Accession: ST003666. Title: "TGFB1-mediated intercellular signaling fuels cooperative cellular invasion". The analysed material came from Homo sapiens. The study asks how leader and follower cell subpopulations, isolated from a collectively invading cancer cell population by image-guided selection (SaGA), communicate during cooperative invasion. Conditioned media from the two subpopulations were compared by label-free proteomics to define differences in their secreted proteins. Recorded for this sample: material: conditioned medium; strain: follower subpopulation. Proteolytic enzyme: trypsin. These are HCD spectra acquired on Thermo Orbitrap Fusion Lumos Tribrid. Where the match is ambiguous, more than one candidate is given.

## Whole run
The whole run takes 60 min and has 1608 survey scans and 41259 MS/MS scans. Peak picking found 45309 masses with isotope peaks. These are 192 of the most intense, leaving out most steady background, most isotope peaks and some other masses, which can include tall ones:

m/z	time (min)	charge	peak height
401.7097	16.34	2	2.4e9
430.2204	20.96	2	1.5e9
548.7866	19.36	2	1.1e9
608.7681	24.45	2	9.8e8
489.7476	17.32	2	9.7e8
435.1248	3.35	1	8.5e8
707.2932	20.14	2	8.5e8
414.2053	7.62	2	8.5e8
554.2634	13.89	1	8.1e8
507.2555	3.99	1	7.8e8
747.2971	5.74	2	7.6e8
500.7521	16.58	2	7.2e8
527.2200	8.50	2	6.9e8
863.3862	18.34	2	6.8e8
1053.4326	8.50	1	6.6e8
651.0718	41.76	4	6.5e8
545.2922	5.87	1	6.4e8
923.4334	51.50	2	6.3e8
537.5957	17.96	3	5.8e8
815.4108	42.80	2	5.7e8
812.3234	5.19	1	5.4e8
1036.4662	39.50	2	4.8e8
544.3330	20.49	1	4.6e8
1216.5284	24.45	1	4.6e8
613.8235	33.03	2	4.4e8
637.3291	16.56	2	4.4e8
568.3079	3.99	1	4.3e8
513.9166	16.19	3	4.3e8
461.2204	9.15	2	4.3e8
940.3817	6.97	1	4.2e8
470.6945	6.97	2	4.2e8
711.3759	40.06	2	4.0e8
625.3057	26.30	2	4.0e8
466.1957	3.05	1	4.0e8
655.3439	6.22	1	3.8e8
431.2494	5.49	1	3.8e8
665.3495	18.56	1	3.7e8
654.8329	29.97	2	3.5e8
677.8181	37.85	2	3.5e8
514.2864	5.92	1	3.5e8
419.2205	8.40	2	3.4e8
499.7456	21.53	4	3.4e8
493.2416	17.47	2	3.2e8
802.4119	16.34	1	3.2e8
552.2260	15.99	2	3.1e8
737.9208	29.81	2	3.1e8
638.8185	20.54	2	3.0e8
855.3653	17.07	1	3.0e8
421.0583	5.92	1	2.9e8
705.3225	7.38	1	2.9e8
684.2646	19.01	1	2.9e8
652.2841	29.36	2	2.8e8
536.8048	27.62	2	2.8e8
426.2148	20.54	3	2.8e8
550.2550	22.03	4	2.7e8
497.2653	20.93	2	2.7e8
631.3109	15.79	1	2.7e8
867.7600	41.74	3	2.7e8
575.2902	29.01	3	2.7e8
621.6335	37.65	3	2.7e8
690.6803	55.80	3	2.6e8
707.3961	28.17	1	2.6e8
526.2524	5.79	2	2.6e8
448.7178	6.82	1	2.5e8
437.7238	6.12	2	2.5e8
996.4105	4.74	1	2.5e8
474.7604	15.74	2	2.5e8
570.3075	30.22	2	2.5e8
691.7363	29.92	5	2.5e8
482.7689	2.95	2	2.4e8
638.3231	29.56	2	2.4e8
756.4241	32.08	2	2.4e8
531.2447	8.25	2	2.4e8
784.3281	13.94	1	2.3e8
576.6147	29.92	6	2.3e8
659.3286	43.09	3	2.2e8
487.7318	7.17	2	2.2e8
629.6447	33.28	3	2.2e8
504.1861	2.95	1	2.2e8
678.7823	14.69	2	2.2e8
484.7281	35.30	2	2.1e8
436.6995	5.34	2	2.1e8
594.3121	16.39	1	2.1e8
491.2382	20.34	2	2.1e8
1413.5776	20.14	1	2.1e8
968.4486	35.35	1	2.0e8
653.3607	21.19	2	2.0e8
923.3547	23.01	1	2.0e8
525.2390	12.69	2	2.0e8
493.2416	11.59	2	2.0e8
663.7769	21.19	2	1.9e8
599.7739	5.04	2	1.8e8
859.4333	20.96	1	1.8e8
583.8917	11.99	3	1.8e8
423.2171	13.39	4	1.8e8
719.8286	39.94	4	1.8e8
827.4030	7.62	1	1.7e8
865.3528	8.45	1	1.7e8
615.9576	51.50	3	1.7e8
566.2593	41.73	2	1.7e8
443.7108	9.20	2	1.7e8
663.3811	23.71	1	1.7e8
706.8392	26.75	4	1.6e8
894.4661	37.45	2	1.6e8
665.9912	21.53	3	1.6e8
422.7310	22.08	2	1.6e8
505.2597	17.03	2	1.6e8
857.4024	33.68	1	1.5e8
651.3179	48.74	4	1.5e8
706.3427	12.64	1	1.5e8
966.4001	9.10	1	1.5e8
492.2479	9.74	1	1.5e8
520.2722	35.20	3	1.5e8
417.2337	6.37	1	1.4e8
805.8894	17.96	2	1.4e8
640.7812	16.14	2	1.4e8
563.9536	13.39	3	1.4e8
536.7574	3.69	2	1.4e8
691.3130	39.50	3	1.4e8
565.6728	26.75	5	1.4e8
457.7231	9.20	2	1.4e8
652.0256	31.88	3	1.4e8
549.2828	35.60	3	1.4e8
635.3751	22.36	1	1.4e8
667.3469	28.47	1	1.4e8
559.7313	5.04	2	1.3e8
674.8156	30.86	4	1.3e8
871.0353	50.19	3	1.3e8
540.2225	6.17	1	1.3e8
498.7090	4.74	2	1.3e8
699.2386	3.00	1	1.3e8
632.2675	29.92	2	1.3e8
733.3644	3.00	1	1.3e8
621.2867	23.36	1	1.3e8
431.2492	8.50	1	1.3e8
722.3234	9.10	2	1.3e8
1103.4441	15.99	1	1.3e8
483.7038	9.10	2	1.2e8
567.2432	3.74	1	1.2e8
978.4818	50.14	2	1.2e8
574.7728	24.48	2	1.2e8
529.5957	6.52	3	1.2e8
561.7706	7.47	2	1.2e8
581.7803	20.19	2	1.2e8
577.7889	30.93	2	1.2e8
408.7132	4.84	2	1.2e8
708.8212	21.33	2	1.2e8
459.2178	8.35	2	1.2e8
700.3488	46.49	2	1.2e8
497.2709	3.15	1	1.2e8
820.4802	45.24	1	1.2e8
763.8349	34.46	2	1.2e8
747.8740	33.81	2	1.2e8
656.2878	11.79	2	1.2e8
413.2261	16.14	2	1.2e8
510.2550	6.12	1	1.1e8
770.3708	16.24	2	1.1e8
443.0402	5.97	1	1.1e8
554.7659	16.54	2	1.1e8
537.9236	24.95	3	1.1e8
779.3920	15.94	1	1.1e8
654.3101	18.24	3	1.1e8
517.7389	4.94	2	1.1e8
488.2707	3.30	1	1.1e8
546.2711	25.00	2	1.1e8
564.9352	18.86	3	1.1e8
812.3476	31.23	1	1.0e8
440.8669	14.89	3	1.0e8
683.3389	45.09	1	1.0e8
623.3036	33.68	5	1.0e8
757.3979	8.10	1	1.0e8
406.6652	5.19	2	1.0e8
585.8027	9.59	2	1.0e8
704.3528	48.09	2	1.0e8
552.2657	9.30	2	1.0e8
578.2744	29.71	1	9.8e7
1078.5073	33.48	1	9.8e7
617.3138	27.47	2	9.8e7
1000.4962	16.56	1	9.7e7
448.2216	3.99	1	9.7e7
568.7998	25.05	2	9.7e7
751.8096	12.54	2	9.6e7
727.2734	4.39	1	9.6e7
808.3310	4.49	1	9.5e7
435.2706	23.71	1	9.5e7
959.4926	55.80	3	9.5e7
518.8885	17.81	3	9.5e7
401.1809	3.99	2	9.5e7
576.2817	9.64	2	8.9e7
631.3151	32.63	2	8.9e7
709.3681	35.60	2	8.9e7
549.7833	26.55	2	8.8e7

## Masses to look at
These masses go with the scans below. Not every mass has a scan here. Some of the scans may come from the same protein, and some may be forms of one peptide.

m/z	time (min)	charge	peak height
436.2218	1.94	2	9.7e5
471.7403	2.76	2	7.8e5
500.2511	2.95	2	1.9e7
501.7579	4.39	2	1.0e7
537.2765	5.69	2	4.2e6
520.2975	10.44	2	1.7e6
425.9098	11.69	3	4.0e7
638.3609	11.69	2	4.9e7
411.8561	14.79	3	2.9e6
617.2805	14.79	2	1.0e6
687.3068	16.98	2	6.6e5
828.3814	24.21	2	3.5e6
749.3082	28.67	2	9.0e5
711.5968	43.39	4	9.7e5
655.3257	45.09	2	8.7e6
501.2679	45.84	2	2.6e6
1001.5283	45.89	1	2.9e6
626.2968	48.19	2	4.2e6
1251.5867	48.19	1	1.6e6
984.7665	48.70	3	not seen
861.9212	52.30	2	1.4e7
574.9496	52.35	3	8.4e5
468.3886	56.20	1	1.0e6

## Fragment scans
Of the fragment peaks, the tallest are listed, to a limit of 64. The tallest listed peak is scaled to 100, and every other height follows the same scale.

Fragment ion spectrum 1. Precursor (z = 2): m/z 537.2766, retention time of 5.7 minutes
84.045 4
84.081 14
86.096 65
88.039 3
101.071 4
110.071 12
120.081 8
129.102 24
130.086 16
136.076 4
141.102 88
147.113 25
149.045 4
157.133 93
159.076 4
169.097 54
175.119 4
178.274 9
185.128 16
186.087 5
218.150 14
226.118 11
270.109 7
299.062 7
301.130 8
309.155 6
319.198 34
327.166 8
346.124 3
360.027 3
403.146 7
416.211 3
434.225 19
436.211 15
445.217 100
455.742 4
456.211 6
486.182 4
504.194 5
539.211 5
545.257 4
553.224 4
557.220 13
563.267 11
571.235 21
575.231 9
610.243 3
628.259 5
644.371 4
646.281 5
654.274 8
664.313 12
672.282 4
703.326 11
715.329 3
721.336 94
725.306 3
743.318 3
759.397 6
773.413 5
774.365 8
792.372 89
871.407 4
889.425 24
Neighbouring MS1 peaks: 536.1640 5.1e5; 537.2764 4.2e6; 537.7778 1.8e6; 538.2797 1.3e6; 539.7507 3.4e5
Peak annotations: 147.113 is y1, 218.150 is y2, 319.198 is y3, 434.225 is y4, 563.267 is y5, 664.313 is y6, 721.336 is y7, 792.372 is y8, 889.425 is y9, 445.217 is y9²⁺, 185.128 is b2, 129.102 is y1-H2O, 130.086 is y1-NH3, 416.211 is y4-H2O, 545.257 is y5-H2O, 703.326 is y7-H2O, 774.365 is y8-H2O, 871.407 is y9-H2O, 436.211 is y9-H2O²⁺, 157.133 is a2, 141.102 is PA-CO internal, 159.076 is GT internal, 169.097 is PA internal, 226.118 is PAG internal, 327.166 is PAGT internal, 346.124 is TED internal, 403.146 is GTED internal, 456.211 is PAGTE internal, 571.235 is PAGTED internal, 84.045 is imm(E-H2O), 84.081 is imm(K-NH3), 86.096 is imm(L/I), 88.039 is imm(D)
Proposed peptides: {"ALPAGTEDTAK": "99%"}
Source protein: Gelsolin (GSN, P06396)

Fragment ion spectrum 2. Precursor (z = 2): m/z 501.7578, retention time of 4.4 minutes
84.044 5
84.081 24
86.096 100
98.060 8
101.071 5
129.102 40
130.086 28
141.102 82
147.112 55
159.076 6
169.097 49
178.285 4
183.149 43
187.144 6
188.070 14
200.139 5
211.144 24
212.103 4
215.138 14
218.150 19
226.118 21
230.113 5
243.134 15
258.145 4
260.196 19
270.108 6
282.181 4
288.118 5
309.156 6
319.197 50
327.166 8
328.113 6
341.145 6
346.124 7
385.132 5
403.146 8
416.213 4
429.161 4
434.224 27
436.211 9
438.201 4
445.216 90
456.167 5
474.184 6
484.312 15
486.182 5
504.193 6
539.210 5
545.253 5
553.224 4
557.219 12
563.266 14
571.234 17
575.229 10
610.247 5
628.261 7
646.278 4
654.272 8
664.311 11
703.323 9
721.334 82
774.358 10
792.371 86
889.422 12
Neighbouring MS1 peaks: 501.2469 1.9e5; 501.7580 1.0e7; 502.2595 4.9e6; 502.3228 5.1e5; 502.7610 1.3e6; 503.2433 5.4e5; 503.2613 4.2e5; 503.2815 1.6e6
Relative to scan 1, the neutral mass is about 71.04 Da lighter. Recurring here: that scan's y3, y4, y5, y6, y7, y8, y9 and y9²⁺.
Peak annotations: 147.112 is y1, 218.150 is y2, 319.197 is y3, 434.224 is y4, 563.266 is y5, 664.311 is y6, 721.334 is y7, 792.371 is y8, 889.422 is y9, 445.216 is y9²⁺, 211.144 is b2, 282.181 is b3, 129.102 is y1-H2O, 130.086 is y1-NH3, 200.139 is y2-H2O, 416.213 is y4-H2O, 545.253 is y5-H2O, 703.323 is y7-H2O, 774.358 is y8-H2O, 436.211 is y9-H2O²⁺, 183.149 is a2, 141.102 is PA-CO internal, 159.076 is GT internal, 169.097 is PA internal, 212.103 is AGT-H2O internal, 226.118 is PAG internal, 230.113 is AGT internal, 270.108 is GTE-H2O internal, 288.118 is GTE internal, 327.166 is PAGT internal, 328.113 is TED-H2O internal, 346.124 is TED internal, 403.146 is GTED internal, 571.234 is PAGTED internal, 84.044 is imm(E-H2O), 84.081 is imm(K-NH3), 86.096 is imm(L/I)
Proposed peptides: {"LPAGTEDTAK": "99%"}
Source protein: Gelsolin (GSN, P06396)

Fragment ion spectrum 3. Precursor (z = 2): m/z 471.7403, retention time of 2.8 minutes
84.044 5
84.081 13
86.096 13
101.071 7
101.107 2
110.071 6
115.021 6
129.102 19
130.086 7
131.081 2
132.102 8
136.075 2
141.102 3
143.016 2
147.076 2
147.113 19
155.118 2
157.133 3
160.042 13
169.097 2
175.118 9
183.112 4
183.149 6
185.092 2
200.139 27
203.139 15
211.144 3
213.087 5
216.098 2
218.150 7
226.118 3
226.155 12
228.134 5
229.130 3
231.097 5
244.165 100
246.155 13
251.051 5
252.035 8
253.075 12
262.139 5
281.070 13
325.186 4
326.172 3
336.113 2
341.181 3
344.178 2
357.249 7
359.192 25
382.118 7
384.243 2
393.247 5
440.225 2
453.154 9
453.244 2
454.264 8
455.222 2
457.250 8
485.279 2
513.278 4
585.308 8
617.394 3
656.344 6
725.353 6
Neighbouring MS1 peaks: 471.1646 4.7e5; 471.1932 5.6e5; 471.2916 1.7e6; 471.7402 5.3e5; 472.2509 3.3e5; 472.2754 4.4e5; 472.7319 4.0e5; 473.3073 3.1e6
Peak annotations: 175.118 is y1, 457.250 is y4, 585.308 is y6, 656.344 is y7, 440.225 is y4-NH3, 131.081 is a2, 84.044 is imm(Q-NH3), 101.071 is imm(Q)
Proposed peptides: {"ASQAGAPQGR": "75%"}
Source protein: Gelsolin (GSN, P06396), if the peptide is right

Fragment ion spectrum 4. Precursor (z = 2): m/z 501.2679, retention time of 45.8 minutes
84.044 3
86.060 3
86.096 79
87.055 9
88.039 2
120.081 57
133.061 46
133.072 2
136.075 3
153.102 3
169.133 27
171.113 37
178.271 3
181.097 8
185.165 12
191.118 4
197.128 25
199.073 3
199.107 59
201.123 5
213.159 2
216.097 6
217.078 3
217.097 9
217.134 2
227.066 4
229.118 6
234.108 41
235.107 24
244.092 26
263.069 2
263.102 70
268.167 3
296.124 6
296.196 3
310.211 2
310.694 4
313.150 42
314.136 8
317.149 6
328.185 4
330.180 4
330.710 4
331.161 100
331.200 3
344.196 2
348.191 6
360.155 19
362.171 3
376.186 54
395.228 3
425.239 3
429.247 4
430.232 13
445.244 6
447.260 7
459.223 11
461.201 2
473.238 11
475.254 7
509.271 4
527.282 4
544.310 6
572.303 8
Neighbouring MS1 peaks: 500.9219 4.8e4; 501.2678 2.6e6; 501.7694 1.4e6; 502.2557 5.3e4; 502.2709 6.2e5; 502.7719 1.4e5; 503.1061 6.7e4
Peak annotations: 133.061 is y1, 234.108 is y2, 331.161 is y3, 430.232 is y4, 527.282 is y5, 263.102 is b2, 376.186 is b3, 475.254 is b4, 572.303 is b5, 216.097 is y2-H2O, 217.078 is y2-NH3, 313.150 is y3-H2O, 314.136 is y3-NH3, 509.271 is y5-H2O, 235.107 is a2, 348.191 is a3, 447.260 is a4, 544.310 is a5, 169.133 is VP-CO internal, 171.113 is PT-CO internal, 181.097 is PT-H2O internal, 185.165 is LV-CO internal, 197.128 is VP internal, 199.107 is PT internal, 201.123 is DL-CO internal, 213.159 is LV internal, 229.118 is DL internal, 296.196 is VPV internal, 310.211 is LVP internal, 328.185 is DLV internal, 395.228 is PVPT internal, 425.239 is DLVP internal, 86.096 is imm(L/I), 87.055 is imm(N), 88.039 is imm(D), 120.081 is imm(F)
Proposed peptides: {"FDLVPVPTN": "99%"}
Source protein: Gelsolin (GSN, P06396)

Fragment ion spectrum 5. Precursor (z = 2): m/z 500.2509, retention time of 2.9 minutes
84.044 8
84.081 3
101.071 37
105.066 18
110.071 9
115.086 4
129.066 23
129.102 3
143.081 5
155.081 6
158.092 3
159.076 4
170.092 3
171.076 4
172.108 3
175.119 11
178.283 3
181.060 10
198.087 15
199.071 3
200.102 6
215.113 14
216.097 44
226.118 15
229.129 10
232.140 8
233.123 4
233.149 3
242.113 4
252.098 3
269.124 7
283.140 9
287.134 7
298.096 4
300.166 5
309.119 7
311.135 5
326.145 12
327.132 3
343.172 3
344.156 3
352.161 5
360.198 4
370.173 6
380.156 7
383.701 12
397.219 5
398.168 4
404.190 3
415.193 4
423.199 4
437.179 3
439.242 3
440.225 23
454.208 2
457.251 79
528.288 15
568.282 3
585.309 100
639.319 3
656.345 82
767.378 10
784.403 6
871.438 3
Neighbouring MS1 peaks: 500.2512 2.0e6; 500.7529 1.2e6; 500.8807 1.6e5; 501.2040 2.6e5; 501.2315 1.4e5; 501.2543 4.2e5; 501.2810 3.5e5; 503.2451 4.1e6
Peak annotations: 175.119 is y1, 232.140 is y2, 360.198 is y3, 457.251 is y4, 528.288 is y5, 585.309 is y6, 656.345 is y7, 784.403 is y8, 871.438 is y9, 129.066 is b2, 216.097 is b3, 344.156 is b4, 415.193 is b5, 158.092 is y1-NH3, 215.113 is y2-NH3, 343.172 is y3-NH3, 439.242 is y4-H2O, 440.225 is y4-NH3, 568.282 is y6-NH3, 639.319 is y7-NH3, 767.378 is y8-NH3, 198.087 is b3-H2O, 326.145 is b4-H2O, 327.132 is b4-NH3, 398.168 is b5-NH3, 454.208 is b6-H2O, 101.071 is a2, 159.076 is AS internal, 172.108 is QA-CO internal, 200.102 is QA internal, 226.118 is PQ internal, 269.124 is ASQ-H2O internal, 283.140 is PQG internal, 287.134 is ASQ internal, 84.044 is imm(Q-NH3)
Proposed peptides: {"GASQAGAPQGR": "99%"}
Source protein: Gelsolin (GSN, P06396)

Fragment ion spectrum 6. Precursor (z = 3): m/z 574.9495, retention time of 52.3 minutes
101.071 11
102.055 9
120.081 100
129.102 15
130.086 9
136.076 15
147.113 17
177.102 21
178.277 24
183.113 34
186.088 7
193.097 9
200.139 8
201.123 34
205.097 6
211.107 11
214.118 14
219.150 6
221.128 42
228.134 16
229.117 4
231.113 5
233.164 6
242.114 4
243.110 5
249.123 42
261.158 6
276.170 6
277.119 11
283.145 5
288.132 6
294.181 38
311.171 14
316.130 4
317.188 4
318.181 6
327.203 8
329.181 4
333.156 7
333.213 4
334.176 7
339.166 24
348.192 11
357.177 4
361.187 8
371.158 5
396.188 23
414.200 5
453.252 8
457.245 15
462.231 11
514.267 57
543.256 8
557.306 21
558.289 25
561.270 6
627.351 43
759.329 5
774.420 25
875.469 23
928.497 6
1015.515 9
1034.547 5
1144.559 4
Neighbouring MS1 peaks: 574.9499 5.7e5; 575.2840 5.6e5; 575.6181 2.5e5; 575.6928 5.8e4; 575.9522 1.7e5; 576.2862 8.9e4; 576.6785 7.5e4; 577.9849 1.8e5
Peak annotations: 147.113 is y1, 294.181 is y2, 457.245 is y3, 514.267 is y4, 627.351 is y5, 774.420 is y6, 875.469 is y7, 229.117 is b2, 357.177 is b3, 414.200 is b4, 561.270 is b5, 129.102 is y1-H2O, 130.086 is y1-NH3, 276.170 is y2-H2O, 249.123 is y4-NH3²⁺, 928.497 is y8-H2O, 1144.559 is y10-H2O, 211.107 is b2-H2O, 339.166 is b3-H2O, 396.188 is b4-H2O, 543.256 is b5-H2O, 759.329 is b7-H2O, 102.055 is a1, 201.123 is a2, 329.181 is a3, 177.102 is GF-CO internal, 186.088 is QG internal, 200.139 is VQ-CO internal, 205.097 is GF internal, 228.134 is VQ internal, 233.164 is FL-CO internal, 261.158 is FL internal, 277.119 is FE internal, 318.181 is FLG internal, 333.156 is QGF internal, 334.176 is LGY internal, 101.071 is imm(Q), 120.081 is imm(F), 136.076 is imm(Y)
Proposed peptides: {"EVQGFESATFLGYFK": "99%"}
Source protein: Gelsolin (GSN, P06396)

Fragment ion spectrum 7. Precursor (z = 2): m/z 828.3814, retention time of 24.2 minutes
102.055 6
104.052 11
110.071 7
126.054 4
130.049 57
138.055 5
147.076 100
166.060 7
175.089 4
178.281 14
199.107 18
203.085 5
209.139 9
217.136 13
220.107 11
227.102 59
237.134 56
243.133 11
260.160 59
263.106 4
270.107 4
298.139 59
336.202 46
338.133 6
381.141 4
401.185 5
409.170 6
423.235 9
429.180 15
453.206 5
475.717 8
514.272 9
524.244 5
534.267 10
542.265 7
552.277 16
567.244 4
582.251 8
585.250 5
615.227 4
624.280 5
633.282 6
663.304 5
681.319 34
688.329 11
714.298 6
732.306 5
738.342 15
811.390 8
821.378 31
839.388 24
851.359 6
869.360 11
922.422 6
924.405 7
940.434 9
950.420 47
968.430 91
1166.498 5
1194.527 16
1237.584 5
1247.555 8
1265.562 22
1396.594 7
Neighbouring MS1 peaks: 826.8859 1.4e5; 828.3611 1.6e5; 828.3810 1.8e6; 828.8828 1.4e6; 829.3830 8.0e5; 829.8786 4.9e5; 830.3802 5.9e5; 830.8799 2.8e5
Peak annotations: 147.076 is y1, 260.160 is y2, 688.329 is y6, 237.134 is b2, 336.202 is b3, 423.235 is b4, 552.277 is b5, 681.319 is b6, 738.342 is b7, 839.388 is b8, 968.430 is b9, 1194.527 is b11, 1265.562 is b12, 633.282 is b12²⁺, 1396.594 is b13, 130.049 is y1-NH3, 243.133 is y2-NH3, 534.267 is b5-H2O, 663.304 is b6-H2O, 821.378 is b8-H2O, 950.420 is b9-H2O, 475.717 is b9-H2O²⁺, 524.244 is b10-H2O²⁺, 1247.555 is b12-H2O, 624.280 is b12-H2O²⁺, 209.139 is a2, 811.390 is a8, 940.434 is a9, 175.089 is AM-CO internal, 199.107 is EP-CO internal, 203.085 is AM internal, 227.102 is EP internal, 298.139 is PEA internal, 429.180 is PEAM internal, 453.206 is HVSE internal, 542.265 is PEAML internal, 102.055 is imm(E), 104.052 is imm(M), 110.071 is imm(H)
Proposed peptides: {"VHVSEEGTEPEAMLQ": "99%"}
Source protein: Gelsolin (GSN, P06396)

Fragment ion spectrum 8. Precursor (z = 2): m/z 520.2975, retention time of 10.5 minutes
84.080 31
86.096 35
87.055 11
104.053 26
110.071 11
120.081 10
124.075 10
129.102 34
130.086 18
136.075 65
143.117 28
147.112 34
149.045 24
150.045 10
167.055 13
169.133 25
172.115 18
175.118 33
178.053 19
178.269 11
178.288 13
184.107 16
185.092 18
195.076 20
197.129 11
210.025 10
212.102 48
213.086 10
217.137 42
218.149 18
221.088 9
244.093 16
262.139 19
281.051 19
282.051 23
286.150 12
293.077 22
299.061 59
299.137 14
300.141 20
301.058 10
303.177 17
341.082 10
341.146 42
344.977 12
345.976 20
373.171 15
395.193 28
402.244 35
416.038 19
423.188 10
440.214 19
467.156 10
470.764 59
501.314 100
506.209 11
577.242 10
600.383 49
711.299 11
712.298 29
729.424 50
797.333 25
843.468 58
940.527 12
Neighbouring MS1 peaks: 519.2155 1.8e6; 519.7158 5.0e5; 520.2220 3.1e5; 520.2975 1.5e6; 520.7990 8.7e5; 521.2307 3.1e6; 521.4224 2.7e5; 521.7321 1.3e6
Peak annotations: 175.118 is y1, 303.177 is y2, 402.244 is y3, 501.314 is y4, 600.383 is y5, 729.424 is y6, 843.468 is y7, 940.527 is y8, 470.764 is y8²⁺, 197.129 is b2, 440.214 is b4, 286.150 is y2-NH3, 423.188 is b4-NH3, 169.133 is a2, 341.146 is PNE internal, 87.055 is imm(N)
Proposed peptides: {"VPNEVVVQR": "99%"}
Source protein: Gelsolin (GSN, P06396)

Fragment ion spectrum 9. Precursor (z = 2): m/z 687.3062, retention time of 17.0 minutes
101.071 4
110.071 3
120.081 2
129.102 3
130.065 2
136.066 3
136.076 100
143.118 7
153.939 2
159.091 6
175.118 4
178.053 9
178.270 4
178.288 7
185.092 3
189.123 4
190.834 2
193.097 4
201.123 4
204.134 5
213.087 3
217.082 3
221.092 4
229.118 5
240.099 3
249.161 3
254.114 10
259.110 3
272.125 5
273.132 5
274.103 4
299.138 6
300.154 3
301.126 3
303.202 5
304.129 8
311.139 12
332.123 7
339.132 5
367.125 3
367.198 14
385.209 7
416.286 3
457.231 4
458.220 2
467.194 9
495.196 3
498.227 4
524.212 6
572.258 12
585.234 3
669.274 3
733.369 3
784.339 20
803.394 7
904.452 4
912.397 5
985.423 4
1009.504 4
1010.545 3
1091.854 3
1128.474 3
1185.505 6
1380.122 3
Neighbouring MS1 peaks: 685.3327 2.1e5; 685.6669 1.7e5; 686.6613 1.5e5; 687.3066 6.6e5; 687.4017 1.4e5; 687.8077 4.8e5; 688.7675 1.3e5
Peak annotations: 189.123 is y2, 301.126 is b2, 457.231 is b3, 572.258 is b4, 784.339 is b6, 912.397 is b7, 1128.474 is b9, 1185.505 is b10, 273.132 is a2, 101.071 is imm(Q), 159.091 is imm(W)
Proposed peptides: {"NWRDPDQTDGLG": "99%"}
Source protein: Gelsolin (GSN, P06396)

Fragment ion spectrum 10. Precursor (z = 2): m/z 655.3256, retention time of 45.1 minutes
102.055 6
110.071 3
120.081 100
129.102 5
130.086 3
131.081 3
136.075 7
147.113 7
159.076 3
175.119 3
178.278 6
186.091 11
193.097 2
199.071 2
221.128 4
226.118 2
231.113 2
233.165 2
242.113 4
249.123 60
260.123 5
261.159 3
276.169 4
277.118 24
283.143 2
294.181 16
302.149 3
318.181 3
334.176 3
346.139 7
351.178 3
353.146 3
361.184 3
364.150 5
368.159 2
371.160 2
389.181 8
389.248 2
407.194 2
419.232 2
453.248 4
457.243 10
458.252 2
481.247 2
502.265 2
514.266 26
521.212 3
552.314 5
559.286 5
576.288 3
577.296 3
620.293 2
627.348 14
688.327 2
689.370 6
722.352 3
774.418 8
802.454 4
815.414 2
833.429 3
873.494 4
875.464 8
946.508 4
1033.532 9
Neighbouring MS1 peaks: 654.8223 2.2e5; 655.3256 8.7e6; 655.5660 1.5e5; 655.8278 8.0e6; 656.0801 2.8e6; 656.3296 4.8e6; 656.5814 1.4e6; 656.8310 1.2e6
Compared with scan 6, the neutral mass is about 413.19 Da lighter. Shared peaks include scan 6's y1, y2, y3, y4, y5, y6 and y7.
Peak annotations: 147.113 is y1, 294.181 is y2, 457.243 is y3, 514.266 is y4, 627.348 is y5, 774.418 is y6, 875.464 is y7, 946.508 is y8, 1033.532 is y9, 277.118 is b2, 364.150 is b3, 129.102 is y1-H2O, 130.086 is y1-NH3, 276.169 is y2-H2O, 346.139 is b3-H2O, 249.123 is a2, 131.081 is SA-CO internal, 159.076 is SA internal, 233.165 is FL-CO internal, 242.113 is SAT-H2O internal, 260.123 is SAT internal, 261.159 is FL internal, 318.181 is FLG internal, 334.176 is LGY internal, 368.159 is GYF internal, 407.194 is SATF internal, 419.232 is TFLG internal, 481.247 is FLGY internal, 102.055 is imm(E), 120.081 is imm(F), 136.075 is imm(Y)
Proposed peptides: {"FESATFLGYFK": "99%"}
Source protein: Gelsolin (GSN, P06396)

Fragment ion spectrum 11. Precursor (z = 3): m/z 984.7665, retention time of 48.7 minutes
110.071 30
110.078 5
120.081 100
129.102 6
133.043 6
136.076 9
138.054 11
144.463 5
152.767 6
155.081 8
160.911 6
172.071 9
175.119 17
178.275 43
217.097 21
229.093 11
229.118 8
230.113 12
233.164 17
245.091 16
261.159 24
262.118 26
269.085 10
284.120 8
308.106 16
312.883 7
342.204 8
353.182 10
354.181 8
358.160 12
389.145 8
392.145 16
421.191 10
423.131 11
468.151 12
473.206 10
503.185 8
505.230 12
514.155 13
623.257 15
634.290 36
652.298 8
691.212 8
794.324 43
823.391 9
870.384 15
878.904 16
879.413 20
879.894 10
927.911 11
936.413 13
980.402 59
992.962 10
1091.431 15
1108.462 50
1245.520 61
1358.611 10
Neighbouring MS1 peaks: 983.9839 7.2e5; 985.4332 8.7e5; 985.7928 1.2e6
Peak annotations: 175.119 is y1, 634.290 is y6, 794.324 is y7, 980.402 is y8, 1108.462 is y9, 1245.520 is y10, 623.257 is y10²⁺, 1358.611 is y11, 878.904 is y15²⁺, 936.413 is y16²⁺, 992.962 is y17²⁺, 262.118 is b2, 473.206 is y4-NH3, 389.145 is y7-NH3²⁺, 1091.431 is y9-NH3, 870.384 is y15-NH3²⁺, 927.911 is y16-NH3²⁺, 245.091 is b2-NH3, 691.212 is b6-NH3, 172.071 is NG internal, 229.093 is NN internal, 229.118 is LD internal, 233.164 is FI-CO internal, 261.159 is FI internal, 308.106 is C(cam)F internal, 342.204 is ILD internal, 421.191 is C(cam)FI internal, 423.131 is DC(cam)F internal, 110.071 is imm(H), 120.081 is imm(F), 133.043 is imm(C(cam)), 879.413 is y15²⁺ 13C
Proposed peptides: {"FNNGDC(cam)FILDLGNNIHQWC(cam)GSNSNR": "90%"}
Source protein: Gelsolin (GSN, P06396)

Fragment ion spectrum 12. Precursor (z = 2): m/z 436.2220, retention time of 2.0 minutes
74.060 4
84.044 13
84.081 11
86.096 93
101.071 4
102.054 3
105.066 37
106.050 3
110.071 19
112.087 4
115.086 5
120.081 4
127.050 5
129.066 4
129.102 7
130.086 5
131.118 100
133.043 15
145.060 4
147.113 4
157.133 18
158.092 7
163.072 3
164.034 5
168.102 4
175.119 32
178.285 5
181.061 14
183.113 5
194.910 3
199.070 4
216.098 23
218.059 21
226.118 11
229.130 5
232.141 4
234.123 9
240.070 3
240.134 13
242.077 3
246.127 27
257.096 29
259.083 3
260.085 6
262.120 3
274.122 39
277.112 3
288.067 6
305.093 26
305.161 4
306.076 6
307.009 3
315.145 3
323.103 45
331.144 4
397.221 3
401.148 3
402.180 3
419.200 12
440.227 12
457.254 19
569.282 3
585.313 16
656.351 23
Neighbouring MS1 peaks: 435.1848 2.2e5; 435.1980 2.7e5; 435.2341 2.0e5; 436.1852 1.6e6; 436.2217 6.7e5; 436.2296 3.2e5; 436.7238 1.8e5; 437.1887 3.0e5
Compared with scan 5, the neutral mass is about 128.06 Da lighter. Recurring here: scan 5's y1, y2, y4, y6 and y7. Shifted by that mass: scan 5's b4 to 216.098 (b2 here).
Peak annotations: 175.119 is y1, 232.141 is y2, 457.254 is y4, 229.130 is y4²⁺, 585.313 is y6, 656.351 is y7, 216.098 is b2, 158.092 is y1-NH3, 440.227 is y4-NH3, 199.070 is b2-NH3, 84.044 is imm(Q-NH3), 101.071 is imm(Q), 112.087 is imm(R-NH3)
Proposed peptides: {"SQAGAPQGR": "98%"}
Source protein: Gelsolin (GSN, P06396)

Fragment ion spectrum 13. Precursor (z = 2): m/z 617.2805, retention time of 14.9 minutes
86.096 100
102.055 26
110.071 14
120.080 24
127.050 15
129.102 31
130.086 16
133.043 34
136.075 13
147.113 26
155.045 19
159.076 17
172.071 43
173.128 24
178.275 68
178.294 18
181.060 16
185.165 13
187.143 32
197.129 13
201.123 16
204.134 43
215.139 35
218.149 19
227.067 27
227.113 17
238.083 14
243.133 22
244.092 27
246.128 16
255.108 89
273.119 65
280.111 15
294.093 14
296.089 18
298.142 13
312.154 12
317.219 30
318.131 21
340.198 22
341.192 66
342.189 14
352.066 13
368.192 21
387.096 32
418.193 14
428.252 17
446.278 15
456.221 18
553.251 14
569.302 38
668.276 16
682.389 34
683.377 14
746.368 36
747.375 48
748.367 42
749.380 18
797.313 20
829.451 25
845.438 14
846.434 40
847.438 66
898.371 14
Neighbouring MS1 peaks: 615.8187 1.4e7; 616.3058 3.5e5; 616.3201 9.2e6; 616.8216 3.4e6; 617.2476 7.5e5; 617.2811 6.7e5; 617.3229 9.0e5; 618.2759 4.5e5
Peak annotations: 147.113 is y1, 204.134 is y2, 341.192 is y3, 456.221 is y4, 569.302 is y5, 682.389 is y6, 829.451 is y7, 129.102 is y1-H2O, 130.086 is y1-NH3, 227.067 is b2-H2O, 387.096 is b3-H2O, 102.055 is a1, 86.096 is imm(L/I), 110.071 is imm(H), 120.080 is imm(F), 133.043 is imm(C(cam))
Proposed peptides: {"EDC(cam)FILDHGK": "99%"}
Source protein: Gelsolin (GSN, P06396)

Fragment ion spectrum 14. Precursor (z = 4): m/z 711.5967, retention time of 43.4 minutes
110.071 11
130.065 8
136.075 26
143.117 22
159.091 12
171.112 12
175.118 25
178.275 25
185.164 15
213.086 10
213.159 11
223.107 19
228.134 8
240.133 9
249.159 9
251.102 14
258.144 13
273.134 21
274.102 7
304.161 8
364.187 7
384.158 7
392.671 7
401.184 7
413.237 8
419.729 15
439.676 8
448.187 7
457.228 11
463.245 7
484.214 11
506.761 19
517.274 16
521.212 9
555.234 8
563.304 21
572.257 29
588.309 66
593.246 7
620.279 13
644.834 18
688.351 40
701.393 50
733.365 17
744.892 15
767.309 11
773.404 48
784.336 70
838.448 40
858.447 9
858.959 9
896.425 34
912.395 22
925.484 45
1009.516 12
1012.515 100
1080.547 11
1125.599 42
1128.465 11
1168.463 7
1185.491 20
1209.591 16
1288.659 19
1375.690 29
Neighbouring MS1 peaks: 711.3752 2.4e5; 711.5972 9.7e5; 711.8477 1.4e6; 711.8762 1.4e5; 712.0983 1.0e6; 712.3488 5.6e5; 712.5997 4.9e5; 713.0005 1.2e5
Relative to scan 9, this peptide measures about 1469.76 Da heavier. Shared peaks include that scan's b3, b4, b6, b7, b9 and b10.
Peak annotations: 175.118 is y1, 304.161 is y2, 517.274 is y4, 588.309 is y5, 701.393 is y6, 838.448 is y7, 419.729 is y7²⁺, 925.484 is y8, 463.245 is y8²⁺, 1012.515 is y9, 506.761 is y9²⁺, 1125.599 is y10, 563.304 is y10²⁺, 1288.659 is y11, 644.834 is y11²⁺, 1375.690 is y12, 688.351 is y12²⁺, 744.892 is y13²⁺, 773.404 is y14²⁺, 457.228 is b3, 572.257 is b4, 784.336 is b6, 392.671 is b6²⁺, 912.395 is b7, 1128.465 is b9, 1185.491 is b10, 593.246 is b10²⁺, 555.234 is b4-NH3, 767.309 is b6-NH3, 384.158 is b6-NH3²⁺, 448.187 is b7-NH3²⁺, 1168.463 is b10-NH3, 273.134 is a2, 143.117 is GL-CO internal, 171.112 is GL internal, 213.086 is DP internal, 223.107 is SY-CO internal, 228.134 is GLG internal, 240.133 is GLS-H2O internal, 251.102 is SY internal, 258.144 is GLS internal, 274.102 is TDG internal, 364.187 is LSY internal, 484.214 is RDPD internal, 110.071 is imm(H), 136.075 is imm(Y), 159.091 is imm(W)
Proposed peptides: {"NWRDPDQTDGLGLSYLSSHIANVER": "99%"}
Source protein: Gelsolin (GSN, P06396)

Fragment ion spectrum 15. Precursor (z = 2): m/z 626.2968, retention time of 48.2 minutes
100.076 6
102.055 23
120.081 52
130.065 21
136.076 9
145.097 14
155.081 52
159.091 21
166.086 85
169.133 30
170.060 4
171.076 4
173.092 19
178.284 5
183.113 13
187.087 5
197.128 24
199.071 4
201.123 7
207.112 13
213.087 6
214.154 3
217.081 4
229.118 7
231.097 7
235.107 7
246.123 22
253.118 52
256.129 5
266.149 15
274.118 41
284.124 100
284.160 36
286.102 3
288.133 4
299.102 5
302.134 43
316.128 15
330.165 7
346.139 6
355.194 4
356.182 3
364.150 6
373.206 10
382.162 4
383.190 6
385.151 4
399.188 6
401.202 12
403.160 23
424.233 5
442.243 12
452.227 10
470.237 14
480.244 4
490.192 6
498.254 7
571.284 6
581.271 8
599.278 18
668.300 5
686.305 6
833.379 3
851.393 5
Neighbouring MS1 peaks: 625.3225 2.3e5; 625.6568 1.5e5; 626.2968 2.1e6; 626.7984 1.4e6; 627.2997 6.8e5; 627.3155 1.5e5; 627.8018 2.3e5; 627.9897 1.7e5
Peak annotations: 166.086 is y1, 253.118 is y2, 382.162 is y3, 851.393 is y7, 173.092 is b2, 302.134 is b3, 401.202 is b4, 498.254 is b5, 235.107 is y2-H2O, 364.150 is y3-H2O, 833.379 is y7-H2O, 155.081 is b2-H2O, 284.124 is b3-H2O, 383.190 is b4-H2O, 480.244 is b5-H2O, 145.097 is a2, 373.206 is a4, 169.133 is VP-CO internal, 197.128 is VP internal, 199.071 is ES-H2O internal, 201.123 is EV-CO internal, 213.087 is TE-H2O internal, 217.081 is ES internal, 229.118 is EV internal, 231.097 is TE internal, 246.123 is SW-CO internal, 266.149 is PVS-H2O internal, 274.118 is SW internal, 284.160 is PVS internal, 288.133 is WE-CO internal, 316.128 is WE internal, 330.165 is TEV internal, 385.151 is SWE-H2O internal, 403.160 is SWE internal, 470.237 is PVSW internal, 490.192 is SWES internal, 599.278 is PVSWE internal, 102.055 is imm(E), 120.081 is imm(F), 159.091 is imm(W)
Proposed peptides: {"ATEVPVSWESF": "99%"}
Source protein: Gelsolin (GSN, P06396)

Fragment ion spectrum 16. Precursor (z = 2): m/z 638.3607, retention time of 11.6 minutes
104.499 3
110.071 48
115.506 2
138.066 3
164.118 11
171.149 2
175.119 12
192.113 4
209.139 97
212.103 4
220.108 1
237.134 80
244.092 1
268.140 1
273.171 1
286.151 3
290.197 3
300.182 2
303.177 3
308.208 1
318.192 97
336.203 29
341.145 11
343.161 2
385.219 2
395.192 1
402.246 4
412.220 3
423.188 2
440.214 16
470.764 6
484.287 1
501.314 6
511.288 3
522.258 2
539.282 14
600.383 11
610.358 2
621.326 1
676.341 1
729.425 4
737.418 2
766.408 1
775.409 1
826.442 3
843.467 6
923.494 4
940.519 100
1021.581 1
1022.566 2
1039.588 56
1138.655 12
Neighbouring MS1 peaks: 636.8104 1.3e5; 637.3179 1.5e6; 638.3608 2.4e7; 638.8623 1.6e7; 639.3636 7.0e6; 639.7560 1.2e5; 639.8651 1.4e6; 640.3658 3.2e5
Relative to scan 8, the neutral mass is about 236.13 Da heavier. The peaks in common include scan 8's y2, y3, y4, y5, y6, y7, y8 and y8²⁺. Shifted by that mass: scan 8's b4 to 676.341 (b6 here).
Peak annotations: 175.119 is y1, 303.177 is y2, 402.246 is y3, 501.314 is y4, 600.383 is y5, 729.425 is y6, 843.467 is y7, 940.519 is y8, 470.764 is y8²⁺, 1039.588 is y9, 1138.655 is y10, 237.134 is b2, 336.203 is b3, 676.341 is b6, 775.409 is b7, 286.151 is y2-NH3, 385.219 is y3-NH3, 484.287 is y4-NH3, 826.442 is y7-NH3, 923.494 is y8-NH3, 1021.581 is y9-H2O, 1022.566 is y9-NH3, 511.288 is y9-H2O²⁺, 318.192 is b3-H2O, 209.139 is a2, 308.208 is a3, 212.103 is PN internal, 244.092 is NE internal, 341.145 is PNE internal, 343.161 is NEV internal, 440.214 is VPNE internal, 539.282 is PNEVV internal, 110.071 is imm(H)
Proposed peptides: {"HVVPNEVVVQR": "99%"}
Source protein: Gelsolin (GSN, P06396)

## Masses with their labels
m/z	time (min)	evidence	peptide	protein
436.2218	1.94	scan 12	SQAGAPQGR	GSN
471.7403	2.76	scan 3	ASQAGAPQGR (uncertain)	GSN, if the peptide is right
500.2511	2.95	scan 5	GASQAGAPQGR	GSN
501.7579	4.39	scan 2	LPAGTEDTAK	GSN
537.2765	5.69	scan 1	ALPAGTEDTAK	GSN
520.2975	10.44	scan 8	VPNEVVVQR	GSN
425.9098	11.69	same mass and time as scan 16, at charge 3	HVVPNEVVVQR	GSN
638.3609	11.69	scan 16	HVVPNEVVVQR	GSN
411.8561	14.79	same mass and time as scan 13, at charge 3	EDC(cam)FILDHGK	GSN
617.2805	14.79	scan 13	EDC(cam)FILDHGK	GSN
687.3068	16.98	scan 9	NWRDPDQTDGLG	GSN
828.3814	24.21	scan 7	VHVSEEGTEPEAMLQ	GSN
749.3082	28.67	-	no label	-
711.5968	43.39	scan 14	NWRDPDQTDGLGLSYLSSHIANVER	GSN
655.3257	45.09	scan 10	FESATFLGYFK	GSN
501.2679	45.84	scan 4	FDLVPVPTN	GSN
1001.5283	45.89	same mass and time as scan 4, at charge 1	FDLVPVPTN	GSN
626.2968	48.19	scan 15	ATEVPVSWESF	GSN
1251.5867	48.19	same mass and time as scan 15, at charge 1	ATEVPVSWESF	GSN
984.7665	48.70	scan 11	FNNGDC(cam)FILDLGNNIHQWC(cam)GSNSNR	GSN
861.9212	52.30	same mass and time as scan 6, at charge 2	EVQGFESATFLGYFK	GSN
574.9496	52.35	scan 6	EVQGFESATFLGYFK	GSN
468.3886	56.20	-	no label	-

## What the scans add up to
- Scans 1, 2, 4, 5, 6, 7, 8, 9, 10, 11, 12, 13, 14, 15 and 16: 15 peptides of Gelsolin (GSN, P06396). These scans cover residues 33-43, 76-84, 148-162, 178-188, 200-234, 258-272, 279-289, 329-338 and 395-419 of its 782 residues. Scan 3 may belong here too.